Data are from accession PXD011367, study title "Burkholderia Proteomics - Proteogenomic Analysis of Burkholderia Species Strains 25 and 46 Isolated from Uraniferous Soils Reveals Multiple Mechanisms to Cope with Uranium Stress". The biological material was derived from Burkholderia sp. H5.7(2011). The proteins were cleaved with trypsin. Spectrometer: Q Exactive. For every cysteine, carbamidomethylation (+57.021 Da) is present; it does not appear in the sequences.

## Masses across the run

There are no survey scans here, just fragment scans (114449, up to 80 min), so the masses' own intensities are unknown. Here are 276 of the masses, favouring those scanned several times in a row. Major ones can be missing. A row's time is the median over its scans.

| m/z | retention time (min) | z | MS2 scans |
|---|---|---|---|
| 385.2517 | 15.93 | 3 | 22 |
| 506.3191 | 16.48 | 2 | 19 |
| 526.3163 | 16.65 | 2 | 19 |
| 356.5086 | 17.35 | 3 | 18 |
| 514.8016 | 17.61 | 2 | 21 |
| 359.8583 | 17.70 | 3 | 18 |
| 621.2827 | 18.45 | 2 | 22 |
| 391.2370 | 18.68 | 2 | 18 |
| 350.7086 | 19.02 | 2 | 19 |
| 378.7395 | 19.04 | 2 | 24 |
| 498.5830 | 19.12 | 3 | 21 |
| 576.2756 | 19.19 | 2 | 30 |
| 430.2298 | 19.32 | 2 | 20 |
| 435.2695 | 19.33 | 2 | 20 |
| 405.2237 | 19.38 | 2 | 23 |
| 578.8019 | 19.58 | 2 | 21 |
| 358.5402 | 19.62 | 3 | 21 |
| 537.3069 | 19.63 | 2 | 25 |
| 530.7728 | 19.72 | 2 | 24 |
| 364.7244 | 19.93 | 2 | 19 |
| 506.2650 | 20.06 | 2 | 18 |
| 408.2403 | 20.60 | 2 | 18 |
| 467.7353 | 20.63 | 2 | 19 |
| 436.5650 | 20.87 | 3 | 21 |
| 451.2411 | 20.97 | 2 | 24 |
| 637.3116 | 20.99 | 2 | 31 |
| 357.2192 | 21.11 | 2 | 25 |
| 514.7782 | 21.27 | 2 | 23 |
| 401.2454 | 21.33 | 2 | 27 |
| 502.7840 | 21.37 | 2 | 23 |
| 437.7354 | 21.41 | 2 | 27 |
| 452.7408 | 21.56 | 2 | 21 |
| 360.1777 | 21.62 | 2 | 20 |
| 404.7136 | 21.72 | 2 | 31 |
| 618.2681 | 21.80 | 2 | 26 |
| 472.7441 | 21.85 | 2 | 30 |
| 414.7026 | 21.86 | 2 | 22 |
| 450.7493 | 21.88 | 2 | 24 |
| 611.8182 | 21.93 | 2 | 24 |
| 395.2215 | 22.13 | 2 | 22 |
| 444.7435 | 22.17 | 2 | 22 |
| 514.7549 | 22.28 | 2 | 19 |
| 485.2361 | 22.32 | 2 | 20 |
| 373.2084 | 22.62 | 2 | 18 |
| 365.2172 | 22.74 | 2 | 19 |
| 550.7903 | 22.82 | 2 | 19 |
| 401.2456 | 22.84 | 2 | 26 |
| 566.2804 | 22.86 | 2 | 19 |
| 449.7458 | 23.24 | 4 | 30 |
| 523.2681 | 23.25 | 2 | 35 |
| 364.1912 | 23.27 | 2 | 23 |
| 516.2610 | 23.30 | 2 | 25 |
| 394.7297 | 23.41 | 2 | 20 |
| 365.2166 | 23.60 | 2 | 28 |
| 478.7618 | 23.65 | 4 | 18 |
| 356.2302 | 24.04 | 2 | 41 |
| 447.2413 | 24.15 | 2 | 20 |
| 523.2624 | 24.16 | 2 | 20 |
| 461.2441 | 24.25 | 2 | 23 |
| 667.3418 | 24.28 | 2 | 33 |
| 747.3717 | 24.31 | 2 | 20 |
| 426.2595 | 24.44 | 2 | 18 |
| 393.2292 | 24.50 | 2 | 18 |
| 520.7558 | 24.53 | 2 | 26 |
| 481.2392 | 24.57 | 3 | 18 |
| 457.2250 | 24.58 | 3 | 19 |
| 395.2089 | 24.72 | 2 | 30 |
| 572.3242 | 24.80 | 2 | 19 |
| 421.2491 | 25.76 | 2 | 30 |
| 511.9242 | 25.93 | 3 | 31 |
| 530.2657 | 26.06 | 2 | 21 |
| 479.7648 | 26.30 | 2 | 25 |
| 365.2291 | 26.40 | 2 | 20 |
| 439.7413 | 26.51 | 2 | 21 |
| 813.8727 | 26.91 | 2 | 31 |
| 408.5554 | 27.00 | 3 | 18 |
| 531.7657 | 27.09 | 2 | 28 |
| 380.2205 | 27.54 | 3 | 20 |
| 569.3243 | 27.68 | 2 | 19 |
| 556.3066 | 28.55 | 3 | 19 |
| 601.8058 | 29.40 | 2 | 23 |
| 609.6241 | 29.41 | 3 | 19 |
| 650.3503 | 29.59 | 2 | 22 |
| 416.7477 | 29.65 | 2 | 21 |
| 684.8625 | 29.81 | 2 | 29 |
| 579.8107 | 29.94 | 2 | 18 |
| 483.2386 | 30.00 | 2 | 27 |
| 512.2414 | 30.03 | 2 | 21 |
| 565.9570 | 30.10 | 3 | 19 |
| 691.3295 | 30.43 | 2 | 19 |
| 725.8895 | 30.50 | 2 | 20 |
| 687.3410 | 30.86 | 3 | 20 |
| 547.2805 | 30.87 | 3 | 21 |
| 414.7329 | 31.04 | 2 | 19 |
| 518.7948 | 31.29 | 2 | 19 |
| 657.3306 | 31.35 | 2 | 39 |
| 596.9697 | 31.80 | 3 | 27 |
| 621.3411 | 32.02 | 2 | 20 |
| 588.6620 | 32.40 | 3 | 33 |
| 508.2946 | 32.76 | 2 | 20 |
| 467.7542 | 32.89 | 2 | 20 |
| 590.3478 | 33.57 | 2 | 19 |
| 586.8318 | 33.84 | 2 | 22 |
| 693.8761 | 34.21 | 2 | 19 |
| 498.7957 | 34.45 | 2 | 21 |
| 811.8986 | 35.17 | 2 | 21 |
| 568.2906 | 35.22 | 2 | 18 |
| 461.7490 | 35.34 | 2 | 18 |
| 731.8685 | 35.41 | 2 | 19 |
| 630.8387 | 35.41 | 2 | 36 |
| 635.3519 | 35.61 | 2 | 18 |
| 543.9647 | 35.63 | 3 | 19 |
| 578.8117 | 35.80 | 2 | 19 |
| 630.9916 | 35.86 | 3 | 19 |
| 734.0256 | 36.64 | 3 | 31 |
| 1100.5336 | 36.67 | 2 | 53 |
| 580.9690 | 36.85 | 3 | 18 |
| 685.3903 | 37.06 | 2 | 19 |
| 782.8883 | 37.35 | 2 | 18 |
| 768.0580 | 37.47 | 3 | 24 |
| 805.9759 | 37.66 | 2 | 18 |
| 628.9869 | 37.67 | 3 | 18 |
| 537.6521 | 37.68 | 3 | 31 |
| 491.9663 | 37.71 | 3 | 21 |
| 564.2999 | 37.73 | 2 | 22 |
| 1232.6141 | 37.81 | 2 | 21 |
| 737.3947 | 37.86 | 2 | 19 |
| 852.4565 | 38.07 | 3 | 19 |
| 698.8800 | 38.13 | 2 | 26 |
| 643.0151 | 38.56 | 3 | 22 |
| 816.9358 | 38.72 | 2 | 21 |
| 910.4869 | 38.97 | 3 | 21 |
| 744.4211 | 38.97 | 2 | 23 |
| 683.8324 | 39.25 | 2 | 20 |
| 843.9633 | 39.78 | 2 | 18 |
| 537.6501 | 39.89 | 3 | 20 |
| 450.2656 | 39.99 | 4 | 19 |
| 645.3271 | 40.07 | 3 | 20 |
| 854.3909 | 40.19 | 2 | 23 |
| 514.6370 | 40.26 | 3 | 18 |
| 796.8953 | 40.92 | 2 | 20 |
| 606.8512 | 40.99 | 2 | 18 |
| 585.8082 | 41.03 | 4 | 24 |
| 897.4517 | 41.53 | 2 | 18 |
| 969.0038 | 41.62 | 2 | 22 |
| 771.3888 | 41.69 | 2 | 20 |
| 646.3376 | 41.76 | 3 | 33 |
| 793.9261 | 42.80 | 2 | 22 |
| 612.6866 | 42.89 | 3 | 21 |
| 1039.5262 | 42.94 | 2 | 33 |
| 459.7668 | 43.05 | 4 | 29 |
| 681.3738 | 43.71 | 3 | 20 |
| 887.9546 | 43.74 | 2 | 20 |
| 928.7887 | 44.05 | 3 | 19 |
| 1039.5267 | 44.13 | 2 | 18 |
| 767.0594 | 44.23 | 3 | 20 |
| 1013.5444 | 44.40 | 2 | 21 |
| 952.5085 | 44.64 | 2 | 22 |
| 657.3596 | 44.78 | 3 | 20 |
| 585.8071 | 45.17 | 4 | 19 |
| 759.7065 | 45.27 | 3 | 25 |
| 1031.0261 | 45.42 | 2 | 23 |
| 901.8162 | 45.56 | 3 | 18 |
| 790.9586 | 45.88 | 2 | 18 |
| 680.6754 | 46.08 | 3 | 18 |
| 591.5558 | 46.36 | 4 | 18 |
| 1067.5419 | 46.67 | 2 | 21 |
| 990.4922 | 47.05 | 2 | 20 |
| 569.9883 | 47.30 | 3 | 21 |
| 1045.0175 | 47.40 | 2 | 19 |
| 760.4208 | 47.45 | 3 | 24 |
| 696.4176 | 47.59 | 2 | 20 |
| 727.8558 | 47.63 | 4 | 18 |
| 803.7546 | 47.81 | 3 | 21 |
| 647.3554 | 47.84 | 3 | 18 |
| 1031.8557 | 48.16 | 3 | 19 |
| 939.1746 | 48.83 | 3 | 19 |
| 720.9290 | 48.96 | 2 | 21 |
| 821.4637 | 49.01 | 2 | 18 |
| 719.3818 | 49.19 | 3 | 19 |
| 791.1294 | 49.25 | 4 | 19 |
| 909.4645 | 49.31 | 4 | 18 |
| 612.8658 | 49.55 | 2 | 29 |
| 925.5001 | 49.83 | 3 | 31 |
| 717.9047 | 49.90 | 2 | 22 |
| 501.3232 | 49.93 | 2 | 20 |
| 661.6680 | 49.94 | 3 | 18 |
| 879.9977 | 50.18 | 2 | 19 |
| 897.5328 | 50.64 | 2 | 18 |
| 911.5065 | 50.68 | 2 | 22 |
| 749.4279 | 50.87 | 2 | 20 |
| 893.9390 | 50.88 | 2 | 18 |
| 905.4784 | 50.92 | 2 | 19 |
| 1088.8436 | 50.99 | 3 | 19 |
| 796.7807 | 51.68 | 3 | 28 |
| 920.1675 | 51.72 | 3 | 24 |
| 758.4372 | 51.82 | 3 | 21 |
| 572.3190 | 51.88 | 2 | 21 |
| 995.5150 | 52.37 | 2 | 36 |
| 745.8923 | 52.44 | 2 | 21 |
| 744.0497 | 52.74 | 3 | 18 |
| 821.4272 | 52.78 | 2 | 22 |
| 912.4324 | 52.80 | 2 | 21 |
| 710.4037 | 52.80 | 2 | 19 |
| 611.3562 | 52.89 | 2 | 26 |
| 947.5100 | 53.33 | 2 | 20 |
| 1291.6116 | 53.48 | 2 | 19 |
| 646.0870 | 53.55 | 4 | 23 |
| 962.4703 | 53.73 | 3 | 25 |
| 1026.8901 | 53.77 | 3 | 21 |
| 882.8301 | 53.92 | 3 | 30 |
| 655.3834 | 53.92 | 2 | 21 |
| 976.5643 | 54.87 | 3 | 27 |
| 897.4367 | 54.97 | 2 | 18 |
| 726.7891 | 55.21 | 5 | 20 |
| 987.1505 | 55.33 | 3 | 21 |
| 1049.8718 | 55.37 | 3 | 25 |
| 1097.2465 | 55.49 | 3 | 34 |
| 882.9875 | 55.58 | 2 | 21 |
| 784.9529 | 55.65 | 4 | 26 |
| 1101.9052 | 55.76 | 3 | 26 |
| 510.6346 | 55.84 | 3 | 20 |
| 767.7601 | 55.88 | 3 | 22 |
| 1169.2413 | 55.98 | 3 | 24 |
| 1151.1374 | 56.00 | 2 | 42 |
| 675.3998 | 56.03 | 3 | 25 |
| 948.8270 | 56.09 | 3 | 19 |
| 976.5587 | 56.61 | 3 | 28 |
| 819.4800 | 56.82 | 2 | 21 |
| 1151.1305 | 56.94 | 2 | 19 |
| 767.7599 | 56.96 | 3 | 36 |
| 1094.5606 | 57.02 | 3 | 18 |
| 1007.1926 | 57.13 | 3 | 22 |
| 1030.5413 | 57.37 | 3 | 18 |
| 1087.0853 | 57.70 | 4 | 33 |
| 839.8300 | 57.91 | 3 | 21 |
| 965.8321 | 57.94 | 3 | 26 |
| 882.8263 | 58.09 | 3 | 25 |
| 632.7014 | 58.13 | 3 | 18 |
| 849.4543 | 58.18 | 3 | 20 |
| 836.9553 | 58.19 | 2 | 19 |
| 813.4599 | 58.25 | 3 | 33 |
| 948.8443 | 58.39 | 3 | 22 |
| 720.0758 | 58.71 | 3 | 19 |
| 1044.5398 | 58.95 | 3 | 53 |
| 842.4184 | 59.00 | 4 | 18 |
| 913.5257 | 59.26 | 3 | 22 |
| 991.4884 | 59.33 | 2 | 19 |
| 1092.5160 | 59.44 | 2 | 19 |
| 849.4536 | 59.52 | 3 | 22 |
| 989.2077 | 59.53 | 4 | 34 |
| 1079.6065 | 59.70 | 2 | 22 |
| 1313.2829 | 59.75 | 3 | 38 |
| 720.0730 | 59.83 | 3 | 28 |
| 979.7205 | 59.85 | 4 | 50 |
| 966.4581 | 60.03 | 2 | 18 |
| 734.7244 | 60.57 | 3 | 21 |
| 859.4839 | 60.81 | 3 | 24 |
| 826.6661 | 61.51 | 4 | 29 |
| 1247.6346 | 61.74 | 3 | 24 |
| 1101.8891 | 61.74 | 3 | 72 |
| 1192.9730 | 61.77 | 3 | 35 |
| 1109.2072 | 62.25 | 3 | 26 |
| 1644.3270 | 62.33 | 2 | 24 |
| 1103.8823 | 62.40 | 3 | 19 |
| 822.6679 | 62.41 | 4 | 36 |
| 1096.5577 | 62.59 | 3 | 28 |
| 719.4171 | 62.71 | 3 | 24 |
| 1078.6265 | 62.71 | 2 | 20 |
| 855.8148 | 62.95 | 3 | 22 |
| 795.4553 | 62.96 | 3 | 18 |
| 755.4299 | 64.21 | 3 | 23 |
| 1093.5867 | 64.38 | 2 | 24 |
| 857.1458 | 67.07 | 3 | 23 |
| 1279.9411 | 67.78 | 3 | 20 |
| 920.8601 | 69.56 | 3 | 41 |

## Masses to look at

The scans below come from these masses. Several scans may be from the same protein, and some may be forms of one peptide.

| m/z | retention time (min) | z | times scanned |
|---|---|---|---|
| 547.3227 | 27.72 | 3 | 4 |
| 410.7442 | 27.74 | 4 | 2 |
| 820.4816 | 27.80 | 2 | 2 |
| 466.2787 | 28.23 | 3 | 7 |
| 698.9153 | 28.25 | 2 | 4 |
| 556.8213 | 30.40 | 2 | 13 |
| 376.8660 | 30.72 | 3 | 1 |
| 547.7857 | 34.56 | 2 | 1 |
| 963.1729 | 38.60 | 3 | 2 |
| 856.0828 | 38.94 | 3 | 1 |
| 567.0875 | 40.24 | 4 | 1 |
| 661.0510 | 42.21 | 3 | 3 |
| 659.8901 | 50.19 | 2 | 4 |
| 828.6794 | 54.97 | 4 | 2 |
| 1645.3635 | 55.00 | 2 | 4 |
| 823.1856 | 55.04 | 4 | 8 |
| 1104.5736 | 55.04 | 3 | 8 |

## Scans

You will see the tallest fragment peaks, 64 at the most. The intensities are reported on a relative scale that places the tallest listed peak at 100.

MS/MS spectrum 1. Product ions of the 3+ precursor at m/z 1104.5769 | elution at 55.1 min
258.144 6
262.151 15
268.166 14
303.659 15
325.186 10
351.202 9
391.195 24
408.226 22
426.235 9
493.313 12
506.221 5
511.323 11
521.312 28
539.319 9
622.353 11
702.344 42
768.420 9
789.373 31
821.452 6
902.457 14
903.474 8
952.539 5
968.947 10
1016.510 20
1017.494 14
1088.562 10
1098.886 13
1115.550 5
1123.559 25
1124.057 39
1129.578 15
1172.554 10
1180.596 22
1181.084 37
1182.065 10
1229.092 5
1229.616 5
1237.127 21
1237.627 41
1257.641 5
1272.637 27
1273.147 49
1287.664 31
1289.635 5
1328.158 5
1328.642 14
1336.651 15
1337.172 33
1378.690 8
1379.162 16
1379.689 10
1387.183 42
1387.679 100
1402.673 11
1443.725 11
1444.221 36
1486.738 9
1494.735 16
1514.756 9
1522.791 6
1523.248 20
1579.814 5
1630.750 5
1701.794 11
Proposed sequence: unknown

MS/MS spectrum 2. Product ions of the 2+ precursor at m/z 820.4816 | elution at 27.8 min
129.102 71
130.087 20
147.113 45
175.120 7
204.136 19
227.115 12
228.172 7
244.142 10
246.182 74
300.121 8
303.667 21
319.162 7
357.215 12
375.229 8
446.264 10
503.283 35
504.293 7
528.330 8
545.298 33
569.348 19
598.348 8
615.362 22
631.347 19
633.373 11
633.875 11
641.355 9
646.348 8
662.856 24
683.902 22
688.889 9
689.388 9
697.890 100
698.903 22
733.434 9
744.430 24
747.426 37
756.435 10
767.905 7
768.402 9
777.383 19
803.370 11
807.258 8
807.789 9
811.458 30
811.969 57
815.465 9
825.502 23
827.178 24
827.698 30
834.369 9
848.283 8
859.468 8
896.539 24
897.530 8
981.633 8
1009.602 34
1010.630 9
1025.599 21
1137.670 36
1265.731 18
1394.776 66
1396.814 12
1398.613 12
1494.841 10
Proposed sequence: SRVGKSPIALQGAEVK (confidence 99%)
Annotated peaks: 129.102 y(1)-H2O, 130.087 y(1)-NH3, 147.113 y(1), 227.115 b(2)-NH3, 228.172 y(2)-H2O, 244.142 b(2), 246.182 y(2), 357.215 y(3)-H2O, 375.229 y(3), 446.264 y(4), 503.283 y(5), 504.293 y(10)-H2O^2, 528.330 b(5), 569.348 b(11)^2, 615.362 b(6), 631.347 y(6), 633.373 b(13)^2, 633.875 b(13)^2 iso1, 688.889 b(14)-H2O^2, 689.388 b(14)-NH3^2, 697.890 b(14)^2, 698.903 y(14)^2, 744.430 y(7), 747.426 b(15)^2, 811.458 precursor-H2O^2, 811.969 precursor-NH3^2, 815.465 y(8), 825.502 b(8), 896.539 b(9), 1009.602 b(10), 1025.599 y(10), 1137.670 b(11), 1265.731 b(13), 1394.776 b(14), 1396.814 y(14)

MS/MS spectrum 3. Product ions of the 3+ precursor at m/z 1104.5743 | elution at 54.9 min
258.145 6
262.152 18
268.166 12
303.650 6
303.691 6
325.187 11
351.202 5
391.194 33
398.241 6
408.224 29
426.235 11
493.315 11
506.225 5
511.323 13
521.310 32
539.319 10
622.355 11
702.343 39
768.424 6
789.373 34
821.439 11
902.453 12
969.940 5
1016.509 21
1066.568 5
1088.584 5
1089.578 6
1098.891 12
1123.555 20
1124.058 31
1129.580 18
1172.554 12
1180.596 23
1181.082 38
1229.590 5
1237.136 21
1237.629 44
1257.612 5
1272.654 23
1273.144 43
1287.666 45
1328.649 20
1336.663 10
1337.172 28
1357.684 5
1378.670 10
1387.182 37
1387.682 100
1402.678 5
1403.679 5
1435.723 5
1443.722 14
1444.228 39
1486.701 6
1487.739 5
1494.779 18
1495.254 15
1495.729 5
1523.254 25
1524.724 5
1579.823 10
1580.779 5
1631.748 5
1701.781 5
Proposed sequence: unassigned

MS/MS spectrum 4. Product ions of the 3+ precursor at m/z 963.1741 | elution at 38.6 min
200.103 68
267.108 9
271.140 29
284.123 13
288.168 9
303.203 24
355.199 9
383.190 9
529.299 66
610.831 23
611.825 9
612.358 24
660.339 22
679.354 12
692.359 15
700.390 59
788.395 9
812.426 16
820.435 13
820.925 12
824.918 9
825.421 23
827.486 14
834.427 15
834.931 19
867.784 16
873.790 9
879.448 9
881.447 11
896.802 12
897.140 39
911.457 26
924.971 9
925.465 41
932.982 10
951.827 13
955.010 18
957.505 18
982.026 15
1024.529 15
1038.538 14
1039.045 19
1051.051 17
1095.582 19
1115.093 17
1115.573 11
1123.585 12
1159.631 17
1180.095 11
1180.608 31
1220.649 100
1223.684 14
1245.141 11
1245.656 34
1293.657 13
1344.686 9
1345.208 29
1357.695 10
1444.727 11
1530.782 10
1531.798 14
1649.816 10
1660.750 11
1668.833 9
Proposed sequence: AQAQGDKLNLSLGFSHPVVHQMPEGVK (confidence 99%)
Annotated peaks: 200.103 b(2), 271.140 b(3), 284.123 int(PEG), 303.203 y(3), 383.190 int(PEGV), 529.299 y(5), 610.831 y(11)^2, 611.825 b(12)-NH3^2, 660.339 y(6), 679.354 y(12)^2, 692.359 int(PVVHQM), 788.395 y(7), 812.426 b(8), 824.918 y(15)^2, 825.421 b(16)-H2O^2, 834.427 b(16)^2, 834.931 b(16)^2 iso1, 881.447 y(16)^2, 896.802 y(25)^3, 924.971 y(17)^2, 925.465 y(8), 957.505 precursor-NH3^3, 982.026 b(19)^2, 1024.529 y(9), 1038.538 y(19)^2, 1039.045 y(19)^2 iso1, 1123.585 y(10), 1180.095 b(22)^2, 1220.649 y(11), 1245.141 y(23)^2, 1344.686 y(25)^2, 1357.695 y(12), 1444.727 y(13), 1530.782 b(15), 1531.798 b(15) iso1, 1649.816 b(16)-H2O

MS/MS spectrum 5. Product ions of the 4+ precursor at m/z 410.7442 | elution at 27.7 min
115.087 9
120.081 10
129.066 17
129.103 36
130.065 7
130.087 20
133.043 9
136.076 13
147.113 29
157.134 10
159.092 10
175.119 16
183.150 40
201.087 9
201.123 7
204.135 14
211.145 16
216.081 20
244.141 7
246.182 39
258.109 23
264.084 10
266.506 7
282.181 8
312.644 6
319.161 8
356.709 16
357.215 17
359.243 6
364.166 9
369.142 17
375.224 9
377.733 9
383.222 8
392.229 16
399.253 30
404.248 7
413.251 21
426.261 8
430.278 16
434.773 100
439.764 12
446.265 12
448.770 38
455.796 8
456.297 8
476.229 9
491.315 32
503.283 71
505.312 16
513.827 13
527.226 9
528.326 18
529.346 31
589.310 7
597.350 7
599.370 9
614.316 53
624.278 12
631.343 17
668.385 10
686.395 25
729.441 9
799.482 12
Same neutral mass as scan 2, at another charge and at about the same time. Recurring here: that scan's b(2), b(5), y(1), y(2), y(3), y(4), y(5) and y(6).
Proposed sequence: SRVGKSPIALQGAEVK (confidence 99%)
Annotated peaks: 129.103 y(1)-H2O, 130.087 y(1)-NH3, 147.113 y(1), 244.141 b(2), 246.182 y(2), 258.109 int(GAE), 282.181 int(PIA), 356.709 b(7)^2, 357.215 y(3)-H2O, 375.224 y(3), 404.248 b(8)-H2O^2, 413.251 b(8)^2, 439.764 b(9)-H2O^2, 446.265 y(4), 448.770 b(9)^2, 503.283 y(5), 505.312 b(10)^2, 528.326 b(5), 597.350 b(6)-H2O, 614.316 y(6)-NH3, 631.343 y(6)

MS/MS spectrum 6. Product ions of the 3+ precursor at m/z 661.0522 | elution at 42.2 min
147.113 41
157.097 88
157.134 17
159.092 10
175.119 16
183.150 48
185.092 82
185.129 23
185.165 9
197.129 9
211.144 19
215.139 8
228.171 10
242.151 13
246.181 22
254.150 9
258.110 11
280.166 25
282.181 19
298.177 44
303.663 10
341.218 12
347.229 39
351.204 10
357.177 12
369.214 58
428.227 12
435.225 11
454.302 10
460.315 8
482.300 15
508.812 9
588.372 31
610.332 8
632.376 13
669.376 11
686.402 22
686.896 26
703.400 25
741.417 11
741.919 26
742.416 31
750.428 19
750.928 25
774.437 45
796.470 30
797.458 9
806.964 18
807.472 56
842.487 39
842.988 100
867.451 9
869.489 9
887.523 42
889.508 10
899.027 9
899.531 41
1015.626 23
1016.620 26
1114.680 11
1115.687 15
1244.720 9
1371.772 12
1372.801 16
Proposed sequence: SPIALQGAEVKLADGAITVK (confidence 99%)
Annotated peaks: 147.113 y(1), 157.097 a(2), 157.134 int(IA-CO), 183.150 int(PI-CO), 185.092 b(2), 185.129 int(IA), 197.129 int(IT-H2O), 211.144 int(PI), 215.139 int(IT), 228.171 y(2)-H2O, 242.151 int(LQ), 246.181 y(2), 258.110 int(GAE), 280.166 b(3)-H2O, 282.181 int(PIA), 298.177 b(3), 341.218 a(4), 347.229 y(3), 351.204 b(4)-H2O, 357.177 int(GAEV), 369.214 b(4), 454.302 a(5), 460.315 y(4), 482.300 b(5), 588.372 y(6), 686.402 y(14)^2, 703.400 y(7), 741.417 y(15)-H2O^2, 741.919 y(15)-NH3^2, 742.416 y(15)-NH3^2 iso1, 750.428 y(15)^2, 750.928 y(15)^2 iso1, 774.437 y(8), 806.964 y(16)^2, 842.487 y(17)^2, 867.451 b(9), 887.523 y(9), 899.027 y(18)^2, 1015.626 y(10), 1114.680 y(11), 1115.687 y(11) iso1, 1371.772 y(14)

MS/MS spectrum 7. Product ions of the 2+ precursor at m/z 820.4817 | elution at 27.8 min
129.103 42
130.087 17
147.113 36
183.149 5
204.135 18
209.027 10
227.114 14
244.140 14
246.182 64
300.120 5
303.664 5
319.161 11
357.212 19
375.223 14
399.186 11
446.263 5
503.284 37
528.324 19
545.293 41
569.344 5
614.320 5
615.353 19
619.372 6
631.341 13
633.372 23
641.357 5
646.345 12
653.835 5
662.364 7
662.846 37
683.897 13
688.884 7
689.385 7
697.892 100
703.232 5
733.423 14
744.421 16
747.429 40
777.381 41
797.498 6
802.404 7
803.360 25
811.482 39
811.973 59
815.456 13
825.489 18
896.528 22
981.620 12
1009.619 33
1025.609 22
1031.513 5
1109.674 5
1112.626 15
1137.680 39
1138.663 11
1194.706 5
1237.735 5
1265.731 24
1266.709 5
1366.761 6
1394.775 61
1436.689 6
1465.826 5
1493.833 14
Same precursor as scan 2 and at about the same time. Recurring here: scan 2's y(2), y(3), y(4), y(5), y(6), y(7), y(8) and y(10).
Proposed sequence: SRVGKSPIALQGAEVK (confidence 99%)
Annotated peaks: 129.103 y(1)-H2O, 130.087 y(1)-NH3, 147.113 y(1), 227.114 b(2)-NH3, 244.140 b(2), 246.182 y(2), 357.212 y(3)-H2O, 375.223 y(3), 446.263 y(4), 503.284 y(5), 528.324 b(5), 569.344 b(11)^2, 614.320 y(6)-NH3, 615.353 b(6), 631.341 y(6), 633.372 b(13)^2, 688.884 b(14)-H2O^2, 689.385 b(14)-NH3^2, 697.892 b(14)^2, 744.421 y(7), 747.429 b(15)^2, 797.498 a(8), 811.482 precursor-H2O^2, 811.973 precursor-NH3^2, 815.456 y(8), 825.489 b(8), 896.528 b(9), 981.620 a(10), 1009.619 b(10), 1025.609 y(10), 1109.674 a(11), 1112.626 y(11), 1137.680 b(11), 1194.706 b(12), 1237.735 a(13), 1265.731 b(13), 1394.775 b(14), 1493.833 b(15)

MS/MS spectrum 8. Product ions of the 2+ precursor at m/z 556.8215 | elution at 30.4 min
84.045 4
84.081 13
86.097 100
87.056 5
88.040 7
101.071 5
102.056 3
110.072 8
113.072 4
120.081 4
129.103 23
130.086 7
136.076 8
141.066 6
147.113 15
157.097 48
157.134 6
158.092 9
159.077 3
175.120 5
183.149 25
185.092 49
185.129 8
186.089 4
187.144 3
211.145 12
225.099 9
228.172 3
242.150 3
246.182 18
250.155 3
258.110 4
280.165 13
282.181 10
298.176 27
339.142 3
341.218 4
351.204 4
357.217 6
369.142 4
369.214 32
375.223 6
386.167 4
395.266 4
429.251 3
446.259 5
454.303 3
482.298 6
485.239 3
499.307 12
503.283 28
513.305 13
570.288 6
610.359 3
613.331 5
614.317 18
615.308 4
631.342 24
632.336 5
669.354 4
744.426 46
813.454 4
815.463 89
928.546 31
Relative to scan 5, this peptide measures about 527.32 Da lighter. Recurring here: that scan's y(1), y(2), y(3), y(4), y(5) and y(6).
Proposed sequence: SPIALQGAEVK (confidence 99%)
Annotated peaks: 84.045 imm E-H2O, 84.081 imm K-NH3, 86.097 imm L/I, 101.071 imm Q, 102.056 imm E, 129.103 y(1)-H2O, 130.086 y(1)-NH3, 147.113 y(1), 157.097 a(2), 157.134 int(IA-CO), 158.092 int(QG-CO), 183.149 int(PI-CO), 185.092 b(2), 185.129 int(IA), 186.089 int(QG), 211.145 int(PI), 228.172 y(2)-H2O, 242.150 int(LQ), 246.182 y(2), 258.110 int(GAE), 280.165 b(3)-H2O, 282.181 int(PIA), 298.176 b(3), 341.218 a(4), 351.204 b(4)-H2O, 357.217 y(3)-H2O, 369.214 b(4), 375.223 y(3), 386.167 int(QGAE), 395.266 int(PIAL), 446.259 y(4), 454.303 a(5), 482.298 b(5), 503.283 y(5), 513.305 y(10)^2, 610.359 b(6), 613.331 y(6)-H2O, 614.317 y(6)-NH3, 631.342 y(6), 744.426 y(7), 815.463 y(8), 928.546 y(9)

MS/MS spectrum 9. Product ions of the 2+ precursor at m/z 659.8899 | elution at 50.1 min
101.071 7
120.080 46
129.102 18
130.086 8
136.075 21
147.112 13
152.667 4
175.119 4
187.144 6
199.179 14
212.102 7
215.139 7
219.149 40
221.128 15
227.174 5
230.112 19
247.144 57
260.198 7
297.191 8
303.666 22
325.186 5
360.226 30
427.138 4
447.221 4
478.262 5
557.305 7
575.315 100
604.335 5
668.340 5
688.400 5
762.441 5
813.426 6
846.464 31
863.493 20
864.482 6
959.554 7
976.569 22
Proposed sequence: FVLLGTIPPSFK (confidence 99%)
Annotated peaks: 120.080 imm F, 129.102 y(1)-H2O, 130.086 y(1)-NH3, 147.112 y(1), 187.144 int(TI-CO), 199.179 int(LL-CO), 215.139 int(TI), 219.149 a(2), 227.174 int(LL), 247.144 b(2), 360.226 b(3), 478.262 y(4), 557.305 y(5)-H2O, 575.315 y(5), 688.400 y(6), 846.464 y(8), 959.554 y(9)

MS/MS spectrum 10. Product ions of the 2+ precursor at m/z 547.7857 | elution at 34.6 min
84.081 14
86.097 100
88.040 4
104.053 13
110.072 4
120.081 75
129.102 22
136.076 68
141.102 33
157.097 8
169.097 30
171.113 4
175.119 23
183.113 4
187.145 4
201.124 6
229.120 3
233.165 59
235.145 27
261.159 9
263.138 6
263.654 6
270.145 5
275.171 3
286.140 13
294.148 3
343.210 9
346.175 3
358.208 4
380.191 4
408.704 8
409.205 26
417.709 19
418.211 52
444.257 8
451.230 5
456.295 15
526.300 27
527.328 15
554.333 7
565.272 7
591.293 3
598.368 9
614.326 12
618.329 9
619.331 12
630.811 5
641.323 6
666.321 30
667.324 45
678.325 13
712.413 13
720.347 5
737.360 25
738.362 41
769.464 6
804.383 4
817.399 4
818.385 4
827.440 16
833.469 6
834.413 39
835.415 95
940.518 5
Proposed sequence: FLPATNFER (confidence 99%)
Annotated peaks: 86.097 imm L/I, 120.081 imm F, 175.119 y(1), 233.165 a(2), 261.159 b(2), 270.145 int(PAT), 358.208 b(3), 408.704 y(7)-H2O^2, 417.709 y(7)^2, 451.230 y(3), 565.272 y(4), 666.321 y(5), 737.360 y(6), 834.413 y(7)

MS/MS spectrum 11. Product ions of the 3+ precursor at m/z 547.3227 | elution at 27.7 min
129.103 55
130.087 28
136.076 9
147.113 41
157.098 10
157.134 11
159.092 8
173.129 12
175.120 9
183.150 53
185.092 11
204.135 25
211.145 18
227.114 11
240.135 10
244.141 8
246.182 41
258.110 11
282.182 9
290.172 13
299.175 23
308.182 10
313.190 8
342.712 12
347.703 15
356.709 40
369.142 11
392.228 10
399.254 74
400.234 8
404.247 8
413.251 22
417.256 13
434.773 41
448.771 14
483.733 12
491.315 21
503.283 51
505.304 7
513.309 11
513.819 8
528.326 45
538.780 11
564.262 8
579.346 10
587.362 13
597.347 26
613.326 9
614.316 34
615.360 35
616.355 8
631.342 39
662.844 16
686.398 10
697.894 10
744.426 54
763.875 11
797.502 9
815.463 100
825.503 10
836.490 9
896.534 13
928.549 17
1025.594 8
Same neutral mass as scan 5, in a different charge state and at about the same time. The peaks in common include that scan's b(5), b(7)^2, b(8)^2, b(9)^2, y(1), y(2), y(5) and y(6).
Proposed sequence: SRVGKSPIALQGAEVK (confidence 99%)
Annotated peaks: 129.103 y(1)-H2O, 130.087 y(1)-NH3, 147.113 y(1), 157.098 int(VG), 183.150 int(PI-CO), 185.092 int(SP), 211.145 int(PI), 227.114 b(2)-NH3, 244.141 b(2), 246.182 y(2), 258.110 int(GAE), 282.182 int(PIA), 299.175 b(6)-H2O^2, 308.182 b(6)^2, 313.190 int(KSP), 347.703 b(7)-H2O^2, 356.709 b(7)^2, 400.234 b(4), 404.247 b(8)-H2O^2, 413.251 b(8)^2, 448.771 b(9)^2, 503.283 y(5), 513.309 y(10)^2, 528.326 b(5), 587.362 a(6), 597.347 b(6)-H2O, 613.326 y(6)-H2O, 614.316 y(6)-NH3, 615.360 b(6), 631.342 y(6), 697.894 b(14)^2, 744.426 y(7), 797.502 a(8), 815.463 y(8), 825.503 b(8), 896.534 b(9), 928.549 y(9), 1025.594 y(10)

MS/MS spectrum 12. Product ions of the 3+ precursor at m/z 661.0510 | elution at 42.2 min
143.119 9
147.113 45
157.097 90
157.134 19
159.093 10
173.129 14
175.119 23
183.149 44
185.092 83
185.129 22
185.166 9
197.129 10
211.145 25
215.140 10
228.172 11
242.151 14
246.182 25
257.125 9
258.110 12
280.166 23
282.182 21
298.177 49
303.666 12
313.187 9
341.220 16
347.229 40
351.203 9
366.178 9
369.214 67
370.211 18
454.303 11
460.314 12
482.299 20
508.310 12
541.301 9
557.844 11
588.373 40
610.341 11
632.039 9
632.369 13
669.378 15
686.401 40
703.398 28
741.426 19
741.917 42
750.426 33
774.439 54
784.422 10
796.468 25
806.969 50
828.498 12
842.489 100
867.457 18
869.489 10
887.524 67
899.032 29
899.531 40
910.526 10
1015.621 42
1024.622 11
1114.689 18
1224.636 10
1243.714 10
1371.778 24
The same precursor as scan 6 and at about the same time. Shared peaks include that scan's y(10), y(11), y(14), y(14)^2, y(15)^2, y(16)^2, y(17)^2 and y(18)^2.
Proposed sequence: SPIALQGAEVKLADGAITVK (confidence 99%)
Annotated peaks: 147.113 y(1), 157.097 a(2), 157.134 int(IA-CO), 183.149 int(PI-CO), 185.092 b(2), 185.129 int(IA), 197.129 int(IT-H2O), 211.145 int(PI), 215.140 int(IT), 228.172 y(2)-H2O, 242.151 int(LQ), 246.182 y(2), 257.125 int(QGA), 258.110 int(GAE), 280.166 b(3)-H2O, 282.182 int(PIA), 298.177 b(3), 313.187 int(ALQ), 341.220 a(4), 347.229 y(3), 351.203 b(4)-H2O, 369.214 b(4), 370.211 int(ALQG), 454.303 a(5), 460.314 y(4), 482.299 b(5), 508.310 y(10)^2, 557.844 y(11)^2, 588.373 y(6), 632.039 y(19)^3, 632.369 y(19)^3 iso1, 686.401 y(14)^2, 703.398 y(7), 741.426 y(15)-H2O^2, 741.917 y(15)-NH3^2, 750.426 y(15)^2, 774.439 y(8), 806.969 y(16)^2, 842.489 y(17)^2, 867.457 b(9), 887.524 y(9), 899.032 y(18)^2, 899.531 y(18)^2 iso1, 1015.621 y(10), 1114.689 y(11), 1243.714 y(12), 1371.778 y(14)

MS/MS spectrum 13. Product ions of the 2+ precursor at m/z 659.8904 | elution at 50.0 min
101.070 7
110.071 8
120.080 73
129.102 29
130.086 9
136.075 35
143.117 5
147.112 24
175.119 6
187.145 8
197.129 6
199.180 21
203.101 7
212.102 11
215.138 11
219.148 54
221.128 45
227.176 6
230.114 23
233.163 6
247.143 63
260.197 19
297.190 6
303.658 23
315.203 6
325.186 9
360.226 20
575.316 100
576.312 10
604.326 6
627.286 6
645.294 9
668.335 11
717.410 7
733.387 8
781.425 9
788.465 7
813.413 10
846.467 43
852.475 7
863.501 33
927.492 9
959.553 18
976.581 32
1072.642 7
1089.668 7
The same precursor as scan 9 and at about the same time. Shared peaks include that scan's b(2), b(3), y(1), y(5), y(8) and y(9).
Proposed sequence: FVLLGTIPPSFK (confidence 90%)
Annotated peaks: 120.080 imm F, 129.102 y(1)-H2O, 130.086 y(1)-NH3, 147.112 y(1), 187.145 int(TI-CO), 197.129 int(TI-H2O), 199.180 int(LL-CO), 215.138 int(TI), 219.148 a(2), 227.176 int(LL), 247.143 b(2), 360.226 b(3), 575.316 y(5), 846.467 y(8), 959.553 y(9), 1072.642 y(10)

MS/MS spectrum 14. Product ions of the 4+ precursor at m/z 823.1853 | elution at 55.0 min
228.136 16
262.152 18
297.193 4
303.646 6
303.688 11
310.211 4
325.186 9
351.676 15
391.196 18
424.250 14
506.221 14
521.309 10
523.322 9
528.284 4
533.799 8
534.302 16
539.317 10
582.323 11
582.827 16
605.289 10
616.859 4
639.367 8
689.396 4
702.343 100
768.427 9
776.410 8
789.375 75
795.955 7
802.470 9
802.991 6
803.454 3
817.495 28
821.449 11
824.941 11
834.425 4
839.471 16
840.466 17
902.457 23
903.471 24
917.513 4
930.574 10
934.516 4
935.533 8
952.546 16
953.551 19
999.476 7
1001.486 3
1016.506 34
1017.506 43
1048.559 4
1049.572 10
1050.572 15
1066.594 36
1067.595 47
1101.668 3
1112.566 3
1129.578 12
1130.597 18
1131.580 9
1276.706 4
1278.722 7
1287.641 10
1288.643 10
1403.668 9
Proposed sequence: GPLGTITQAINPLVNVANNDGTLNLSPVDESR (confidence 99%)
Annotated peaks: 228.136 int(IN), 262.152 y(2), 297.193 a(4), 310.211 int(PLV), 325.186 b(4), 351.676 y(6)^2, 391.196 y(3), 506.221 y(4), 521.309 b(6)-H2O, 523.322 int(PLVNV), 539.317 b(6), 605.289 y(5), 702.343 y(6), 768.427 b(8), 789.375 y(7), 821.449 b(9)-H2O, 839.471 b(9), 902.457 y(8), 935.533 b(10)-NH3, 952.546 b(10), 953.551 b(10) iso1, 999.476 y(9)-NH3, 1016.506 y(9), 1017.506 y(9) iso1, 1049.572 b(11)-NH3, 1066.594 b(11), 1067.595 b(11) iso1, 1112.566 y(21)^2, 1129.578 y(10), 1276.706 b(13), 1287.641 y(12), 1288.643 y(12) iso1

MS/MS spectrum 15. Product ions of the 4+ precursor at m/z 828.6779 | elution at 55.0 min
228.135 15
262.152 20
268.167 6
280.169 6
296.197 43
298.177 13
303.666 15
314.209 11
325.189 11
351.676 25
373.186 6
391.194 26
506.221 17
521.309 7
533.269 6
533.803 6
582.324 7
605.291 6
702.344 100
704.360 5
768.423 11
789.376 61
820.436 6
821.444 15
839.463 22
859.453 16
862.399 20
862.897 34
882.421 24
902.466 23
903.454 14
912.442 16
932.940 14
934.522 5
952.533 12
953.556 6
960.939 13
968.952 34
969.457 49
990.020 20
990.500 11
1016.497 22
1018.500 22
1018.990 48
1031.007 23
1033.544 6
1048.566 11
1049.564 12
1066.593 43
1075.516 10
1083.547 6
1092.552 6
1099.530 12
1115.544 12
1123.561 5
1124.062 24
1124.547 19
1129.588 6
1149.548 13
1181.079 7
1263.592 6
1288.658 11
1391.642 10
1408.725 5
Relative to scan 14, the neutral mass is about 21.97 Da heavier. Shared peaks include scan 14's y(4), y(5), y(6), y(6)^2, y(7), y(8), y(9) and y(10). Moved by the same mass, divided by the ion's charge: scan 14's y(21)^2 to 1123.561.
Proposed sequence: GPLGTITQAINPLVNVANNDGTLNLSPVDESR and a sodium ion in place of a proton (+21.982 Da), position not fixed by the fragments (confidence 90%)
Annotated peaks: 228.135 int(IN), 262.152 y(2), 268.167 b(3), 280.169 int(LSP-H2O), 298.177 int(LSP), 325.189 b(4), 351.676 y(6)^2, 373.186 y(3)-H2O, 391.194 y(3), 506.221 y(4), 521.309 b(6)-H2O, 605.291 y(5), 702.344 y(6), 768.423 b(8), 789.376 y(7), 821.444 b(9)-H2O, 839.463 b(9), 862.399 y(16)^2, 862.897 y(16)^2 iso1, 902.466 y(8), 968.952 y(18)^2, 969.457 y(18)^2 iso1, 1016.497 y(9), 1018.500 y(19)^2, 1049.564 b(11)-NH3, 1066.593 b(11), 1123.561 y(21)^2, 1129.588 y(10)

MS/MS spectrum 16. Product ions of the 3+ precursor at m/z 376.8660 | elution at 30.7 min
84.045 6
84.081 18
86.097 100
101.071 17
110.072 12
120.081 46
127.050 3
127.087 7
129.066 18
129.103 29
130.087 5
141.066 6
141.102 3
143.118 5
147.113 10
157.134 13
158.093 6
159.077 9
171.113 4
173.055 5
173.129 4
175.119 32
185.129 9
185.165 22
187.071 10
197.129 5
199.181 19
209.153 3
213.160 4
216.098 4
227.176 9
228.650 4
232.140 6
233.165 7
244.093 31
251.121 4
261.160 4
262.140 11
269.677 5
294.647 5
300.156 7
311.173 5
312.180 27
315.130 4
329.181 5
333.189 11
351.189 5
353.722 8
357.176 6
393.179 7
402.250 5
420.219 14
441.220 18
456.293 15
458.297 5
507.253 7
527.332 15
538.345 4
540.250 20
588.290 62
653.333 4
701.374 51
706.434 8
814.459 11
Proposed sequence: AGDALLFEHR (confidence 99%)
Annotated peaks: 84.045 imm E-H2O, 86.097 imm L/I, 101.071 a(2), 110.072 imm H, 120.081 imm F, 129.066 b(2), 157.134 int(AL-CO), 158.093 y(1)-NH3, 159.077 int(DA-CO), 173.055 int(GD), 175.119 y(1), 185.129 int(AL), 187.071 int(DA), 199.181 int(LL-CO), 216.098 a(3), 227.176 int(LL), 233.165 int(LF-CO), 244.093 b(3), 261.160 int(LF), 294.647 y(4)^2, 300.156 int(DAL), 312.180 y(2), 315.130 b(4), 351.189 y(5)^2, 357.176 int(GDAL), 441.220 y(3), 588.290 y(4), 701.374 y(5), 814.459 y(6)

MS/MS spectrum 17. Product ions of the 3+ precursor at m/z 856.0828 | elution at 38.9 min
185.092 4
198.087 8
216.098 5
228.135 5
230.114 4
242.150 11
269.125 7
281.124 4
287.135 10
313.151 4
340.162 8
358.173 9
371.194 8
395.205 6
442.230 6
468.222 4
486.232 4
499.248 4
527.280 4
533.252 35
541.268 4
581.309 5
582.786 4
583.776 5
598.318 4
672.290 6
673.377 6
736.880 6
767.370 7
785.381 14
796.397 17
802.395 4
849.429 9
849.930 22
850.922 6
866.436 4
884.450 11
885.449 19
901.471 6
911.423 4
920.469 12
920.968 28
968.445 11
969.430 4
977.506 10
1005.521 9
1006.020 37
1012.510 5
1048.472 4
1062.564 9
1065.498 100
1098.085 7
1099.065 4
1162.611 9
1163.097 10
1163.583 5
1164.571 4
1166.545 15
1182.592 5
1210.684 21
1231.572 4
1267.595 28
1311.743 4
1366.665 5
Proposed sequence: none found

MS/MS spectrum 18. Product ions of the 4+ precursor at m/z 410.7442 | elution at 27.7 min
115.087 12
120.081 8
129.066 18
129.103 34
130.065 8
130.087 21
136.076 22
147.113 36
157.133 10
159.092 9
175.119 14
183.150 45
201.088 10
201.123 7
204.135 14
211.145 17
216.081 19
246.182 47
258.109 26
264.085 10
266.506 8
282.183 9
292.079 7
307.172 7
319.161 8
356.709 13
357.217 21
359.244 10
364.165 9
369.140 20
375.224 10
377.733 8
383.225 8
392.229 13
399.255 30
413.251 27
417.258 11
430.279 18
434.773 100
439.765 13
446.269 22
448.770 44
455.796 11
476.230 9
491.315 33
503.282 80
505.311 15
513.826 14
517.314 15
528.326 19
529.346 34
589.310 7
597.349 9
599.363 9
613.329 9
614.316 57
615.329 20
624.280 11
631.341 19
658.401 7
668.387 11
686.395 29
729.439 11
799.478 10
The same precursor as scan 5 and at about the same time. Recurring here: scan 5's b(8)^2, b(9)^2, b(10)^2, y(1), y(2), y(3), y(5) and y(6).
Proposed sequence: SRVGKSPIALQGAEVK (confidence 99%)
Annotated peaks: 129.103 y(1)-H2O, 130.087 y(1)-NH3, 147.113 y(1), 246.182 y(2), 258.109 int(GAE), 282.183 int(PIA), 307.172 y(6)-H2O^2, 356.709 b(7)^2, 357.217 y(3)-H2O, 375.224 y(3), 413.251 b(8)^2, 439.765 b(9)-H2O^2, 448.770 b(9)^2, 503.282 y(5), 505.311 b(10)^2, 528.326 b(5), 597.349 b(6)-H2O, 613.329 y(6)-H2O, 614.316 y(6)-NH3, 631.341 y(6)

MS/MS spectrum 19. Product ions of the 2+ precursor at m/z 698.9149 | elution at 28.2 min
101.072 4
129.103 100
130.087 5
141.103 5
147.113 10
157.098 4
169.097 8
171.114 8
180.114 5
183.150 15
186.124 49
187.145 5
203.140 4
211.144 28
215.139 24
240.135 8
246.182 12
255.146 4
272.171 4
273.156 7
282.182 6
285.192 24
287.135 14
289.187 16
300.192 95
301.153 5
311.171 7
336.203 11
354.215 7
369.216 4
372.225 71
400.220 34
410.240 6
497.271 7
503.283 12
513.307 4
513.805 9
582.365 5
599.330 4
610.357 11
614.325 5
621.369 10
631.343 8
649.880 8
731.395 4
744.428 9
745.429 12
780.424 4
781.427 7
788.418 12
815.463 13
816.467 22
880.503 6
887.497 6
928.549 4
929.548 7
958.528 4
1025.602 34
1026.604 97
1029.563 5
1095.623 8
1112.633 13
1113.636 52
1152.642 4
Against scan 11, the neutral mass is about 243.13 Da lighter. The peaks in common include that scan's y(2), y(5), y(6), y(7), y(8), y(9), y(10) and y(10)^2. Shifted by that mass: scan 11's b(4) to 157.098 (b(2) here), b(5) to 285.192 (b(3) here), b(6) to 372.225 (b(4) here), b(8) to 582.365 (b(6) here).
Proposed sequence: VGKSPIALQGAEVK (confidence 99%)
Annotated peaks: 101.072 imm Q, 129.103 a(2), 130.087 y(1)-NH3, 147.113 y(1), 157.098 b(2), 246.182 y(2), 255.146 int(GKS-H2O), 273.156 int(GKS), 282.182 int(PIA), 285.192 b(3), 354.215 b(4)-H2O, 369.216 int(SPIA), 372.225 b(4), 503.283 y(5), 513.307 y(10)^2, 582.365 b(6), 631.343 y(6), 744.428 y(7), 815.463 y(8), 928.549 y(9), 1025.602 y(10), 1112.633 y(11)

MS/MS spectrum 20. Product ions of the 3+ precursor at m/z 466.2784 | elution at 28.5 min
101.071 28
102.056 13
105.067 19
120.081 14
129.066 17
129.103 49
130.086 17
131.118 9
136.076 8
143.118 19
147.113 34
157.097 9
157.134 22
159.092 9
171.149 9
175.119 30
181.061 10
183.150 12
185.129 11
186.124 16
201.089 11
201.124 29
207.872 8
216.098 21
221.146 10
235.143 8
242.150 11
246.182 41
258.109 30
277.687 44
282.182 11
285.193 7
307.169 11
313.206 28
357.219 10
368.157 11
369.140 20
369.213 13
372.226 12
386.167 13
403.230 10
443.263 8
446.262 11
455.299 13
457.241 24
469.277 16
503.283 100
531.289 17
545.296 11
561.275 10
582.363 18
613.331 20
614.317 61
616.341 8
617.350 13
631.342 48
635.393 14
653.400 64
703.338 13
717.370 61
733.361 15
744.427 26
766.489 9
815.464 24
The same neutral mass as scan 19, at another charge and at about the same time. The peaks in common include scan 19's b(4), b(6), y(1), y(2), y(5), y(6), y(7) and y(8).
Proposed sequence: VGKSPIALQGAEVK (confidence 99%)
Annotated peaks: 101.071 imm Q, 102.056 imm E, 129.066 int(GA), 129.103 a(2), 130.086 y(1)-NH3, 147.113 y(1), 157.097 b(2), 157.134 int(IA-CO), 185.129 int(IA), 186.124 int(GK), 201.089 int(AE), 235.143 b(5)^2, 242.150 int(LQ), 246.182 y(2), 258.109 int(GAE), 282.182 int(PIA), 285.193 b(3), 307.169 y(6)-H2O^2, 369.213 int(SPIA), 372.226 b(4), 386.167 int(QGAE), 446.262 y(4), 469.277 b(5), 503.283 y(5), 582.363 b(6), 613.331 y(6)-H2O, 614.317 y(6)-NH3, 617.350 b(13)-NH3^2, 631.342 y(6), 635.393 b(7)-H2O, 653.400 b(7), 744.427 y(7), 766.489 b(8), 815.464 y(8)

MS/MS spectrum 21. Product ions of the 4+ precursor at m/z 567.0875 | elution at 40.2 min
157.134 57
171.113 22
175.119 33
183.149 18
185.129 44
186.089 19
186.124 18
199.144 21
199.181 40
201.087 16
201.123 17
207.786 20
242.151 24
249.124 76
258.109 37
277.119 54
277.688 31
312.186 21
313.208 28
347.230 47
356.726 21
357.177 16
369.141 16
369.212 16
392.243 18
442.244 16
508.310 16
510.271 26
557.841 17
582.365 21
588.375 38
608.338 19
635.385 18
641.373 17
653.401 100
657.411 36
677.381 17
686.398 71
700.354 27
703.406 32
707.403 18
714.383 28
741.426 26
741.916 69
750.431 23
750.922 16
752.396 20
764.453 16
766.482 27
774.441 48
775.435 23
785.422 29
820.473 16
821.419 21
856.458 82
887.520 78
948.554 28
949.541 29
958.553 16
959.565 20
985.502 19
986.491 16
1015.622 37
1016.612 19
Against scan 6, this peptide measures about 284.19 Da heavier. Recurring here: scan 6's y(3), y(6), y(7), y(8), y(9), y(10), y(14)^2 and y(15)^2. Shifted by that mass: that scan's b(3) to 582.365 (b(6) here), b(4) to 653.401 (b(7) here), b(5) to 766.482 (b(8) here).
Proposed sequence: VGKSPIALQGAEVKLADGAITVK (confidence 99%)
Annotated peaks: 242.151 int(GAI), 258.109 int(GAE), 347.230 y(3), 357.177 int(GAEV), 369.212 int(SPIA), 508.310 y(10)^2, 557.841 y(11)^2, 582.365 b(6), 588.375 y(6), 635.385 b(7)-H2O, 653.401 b(7), 677.381 y(14)-H2O^2, 686.398 y(14)^2, 703.406 y(7), 741.426 y(15)-H2O^2, 741.916 y(15)-NH3^2, 750.431 y(15)^2, 766.482 b(8), 774.441 y(8), 887.520 y(9), 1015.622 y(10)

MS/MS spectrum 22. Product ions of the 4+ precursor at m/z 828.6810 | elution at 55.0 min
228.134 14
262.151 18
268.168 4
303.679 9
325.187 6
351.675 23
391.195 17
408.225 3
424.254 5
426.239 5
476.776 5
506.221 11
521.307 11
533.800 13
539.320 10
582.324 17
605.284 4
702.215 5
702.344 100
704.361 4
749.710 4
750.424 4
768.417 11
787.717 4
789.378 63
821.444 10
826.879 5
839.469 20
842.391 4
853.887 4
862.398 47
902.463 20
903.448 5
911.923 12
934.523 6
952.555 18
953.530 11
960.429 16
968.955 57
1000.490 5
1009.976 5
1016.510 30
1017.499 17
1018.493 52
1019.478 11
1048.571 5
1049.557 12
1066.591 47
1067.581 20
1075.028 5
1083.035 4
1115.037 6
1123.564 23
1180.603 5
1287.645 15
Same precursor as scan 15 and at about the same time. Recurring here: that scan's y(6)^2, y(7), y(8), y(9), y(16)^2, y(18)^2, y(19)^2 and y(21)^2.
Proposed sequence: GPLGTITQAINPLVNVANNDGTLNLSPVDESR with a sodium ion in place of a proton (+21.982 Da) (unlocalised) (confidence 90%)
Annotated peaks: 228.134 int(IN), 262.151 y(2), 268.168 b(3), 325.187 b(4), 351.675 y(6)^2, 391.195 y(3), 408.225 b(5)-H2O, 424.254 int(NPLV), 426.239 b(5), 506.221 y(4), 521.307 b(6)-H2O, 539.320 b(6), 605.284 y(5), 702.344 y(6), 750.424 b(8)-H2O, 768.417 b(8), 789.378 y(7), 821.444 b(9)-H2O, 826.879 y(15)^2, 839.469 b(9), 853.887 y(16)-NH3^2, 862.398 y(16)^2, 902.463 y(8), 911.923 y(17)^2, 934.523 b(10)-H2O, 952.555 b(10), 960.429 y(18)-NH3^2, 968.955 y(18)^2, 1009.976 y(19)-NH3^2, 1016.510 y(9), 1018.493 y(19)^2, 1048.571 b(11)-H2O, 1049.557 b(11)-NH3, 1066.591 b(11), 1075.028 y(20)^2, 1115.037 y(21)-NH3^2, 1123.564 y(21)^2, 1287.645 y(12)

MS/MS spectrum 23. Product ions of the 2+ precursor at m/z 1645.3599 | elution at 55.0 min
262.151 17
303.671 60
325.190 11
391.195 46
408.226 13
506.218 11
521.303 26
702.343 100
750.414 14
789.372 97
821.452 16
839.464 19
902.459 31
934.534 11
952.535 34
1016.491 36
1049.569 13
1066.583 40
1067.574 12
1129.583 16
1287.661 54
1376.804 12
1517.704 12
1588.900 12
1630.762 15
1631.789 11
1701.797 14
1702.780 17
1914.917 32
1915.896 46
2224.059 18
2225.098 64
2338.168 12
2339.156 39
The same neutral mass as scan 14, at another charge and at about the same time. Shared peaks include that scan's y(3), y(4), y(6), y(7), y(8), y(9), y(10) and y(12).
Proposed sequence: GPLGTITQAINPLVNVANNDGTLNLSPVDESR (confidence 99%)
Annotated peaks: 262.151 y(2), 325.190 b(4), 391.195 y(3), 408.226 b(5)-H2O, 506.218 y(4), 521.303 b(6)-H2O, 702.343 y(6), 750.414 b(8)-H2O, 789.372 y(7), 821.452 b(9)-H2O, 839.464 b(9), 902.459 y(8), 934.534 b(10)-H2O, 952.535 b(10), 1016.491 y(9), 1049.569 b(11)-NH3, 1066.583 b(11), 1129.583 y(10), 1287.661 y(12), 1588.900 b(16), 1630.762 y(15), 1701.797 y(16), 1914.917 y(18), 2338.168 y(22)

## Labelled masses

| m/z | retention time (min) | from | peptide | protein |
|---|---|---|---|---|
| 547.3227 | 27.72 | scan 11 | SRVGKSPIALQGAEVK | rplF |
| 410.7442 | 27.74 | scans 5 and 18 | SRVGKSPIALQGAEVK | rplF |
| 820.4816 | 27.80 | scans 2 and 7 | SRVGKSPIALQGAEVK | rplF |
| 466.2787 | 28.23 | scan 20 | VGKSPIALQGAEVK | rplF |
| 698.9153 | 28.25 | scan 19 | VGKSPIALQGAEVK | rplF |
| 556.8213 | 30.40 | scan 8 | SPIALQGAEVK | rplF |
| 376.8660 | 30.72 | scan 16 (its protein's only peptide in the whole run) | AGDALLFEHR | Prolyl 4-hydroxylase alpha subunit Fe(2+) 2OG dioxygenase domain-containing protein (A0A1R1JCR2) (rests on one peptide) |
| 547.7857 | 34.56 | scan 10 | FLPATNFER | ABC transporter substrate-binding protein (A0AAQ0JLZ7) |
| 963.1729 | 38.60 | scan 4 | AQAQGDKLNLSLGFSHPVVHQMPEGVK | rplF |
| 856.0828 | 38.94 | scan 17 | no label | - |
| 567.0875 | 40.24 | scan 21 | VGKSPIALQGAEVKLADGAITVK | rplF |
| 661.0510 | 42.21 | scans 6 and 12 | SPIALQGAEVKLADGAITVK | rplF |
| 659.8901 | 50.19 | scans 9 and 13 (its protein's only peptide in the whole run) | FVLLGTIPPSFK | mscL (rests on one peptide) |
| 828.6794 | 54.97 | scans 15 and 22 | GPLGTITQAINPLVNVANNDGTLNLSPVDESR and a sodium ion in place of a proton (+21.982 Da), position not fixed by the fragments | a variant or close relative of rplF |
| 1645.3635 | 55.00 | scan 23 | GPLGTITQAINPLVNVANNDGTLNLSPVDESR | a variant or close relative of rplF |
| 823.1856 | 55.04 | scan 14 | GPLGTITQAINPLVNVANNDGTLNLSPVDESR | a variant or close relative of rplF |
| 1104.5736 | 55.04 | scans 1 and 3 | no label | - |

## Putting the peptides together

- Scans 2, 4, 5, 6, 7, 8, 11, 12, 14, 15, 18, 19, 20, 21, 22 and 23: 7 peptides of Large ribosomal subunit protein uL6 (rplF, A0A102WYP2, Burkholderia ubonensis) or of its close relatives.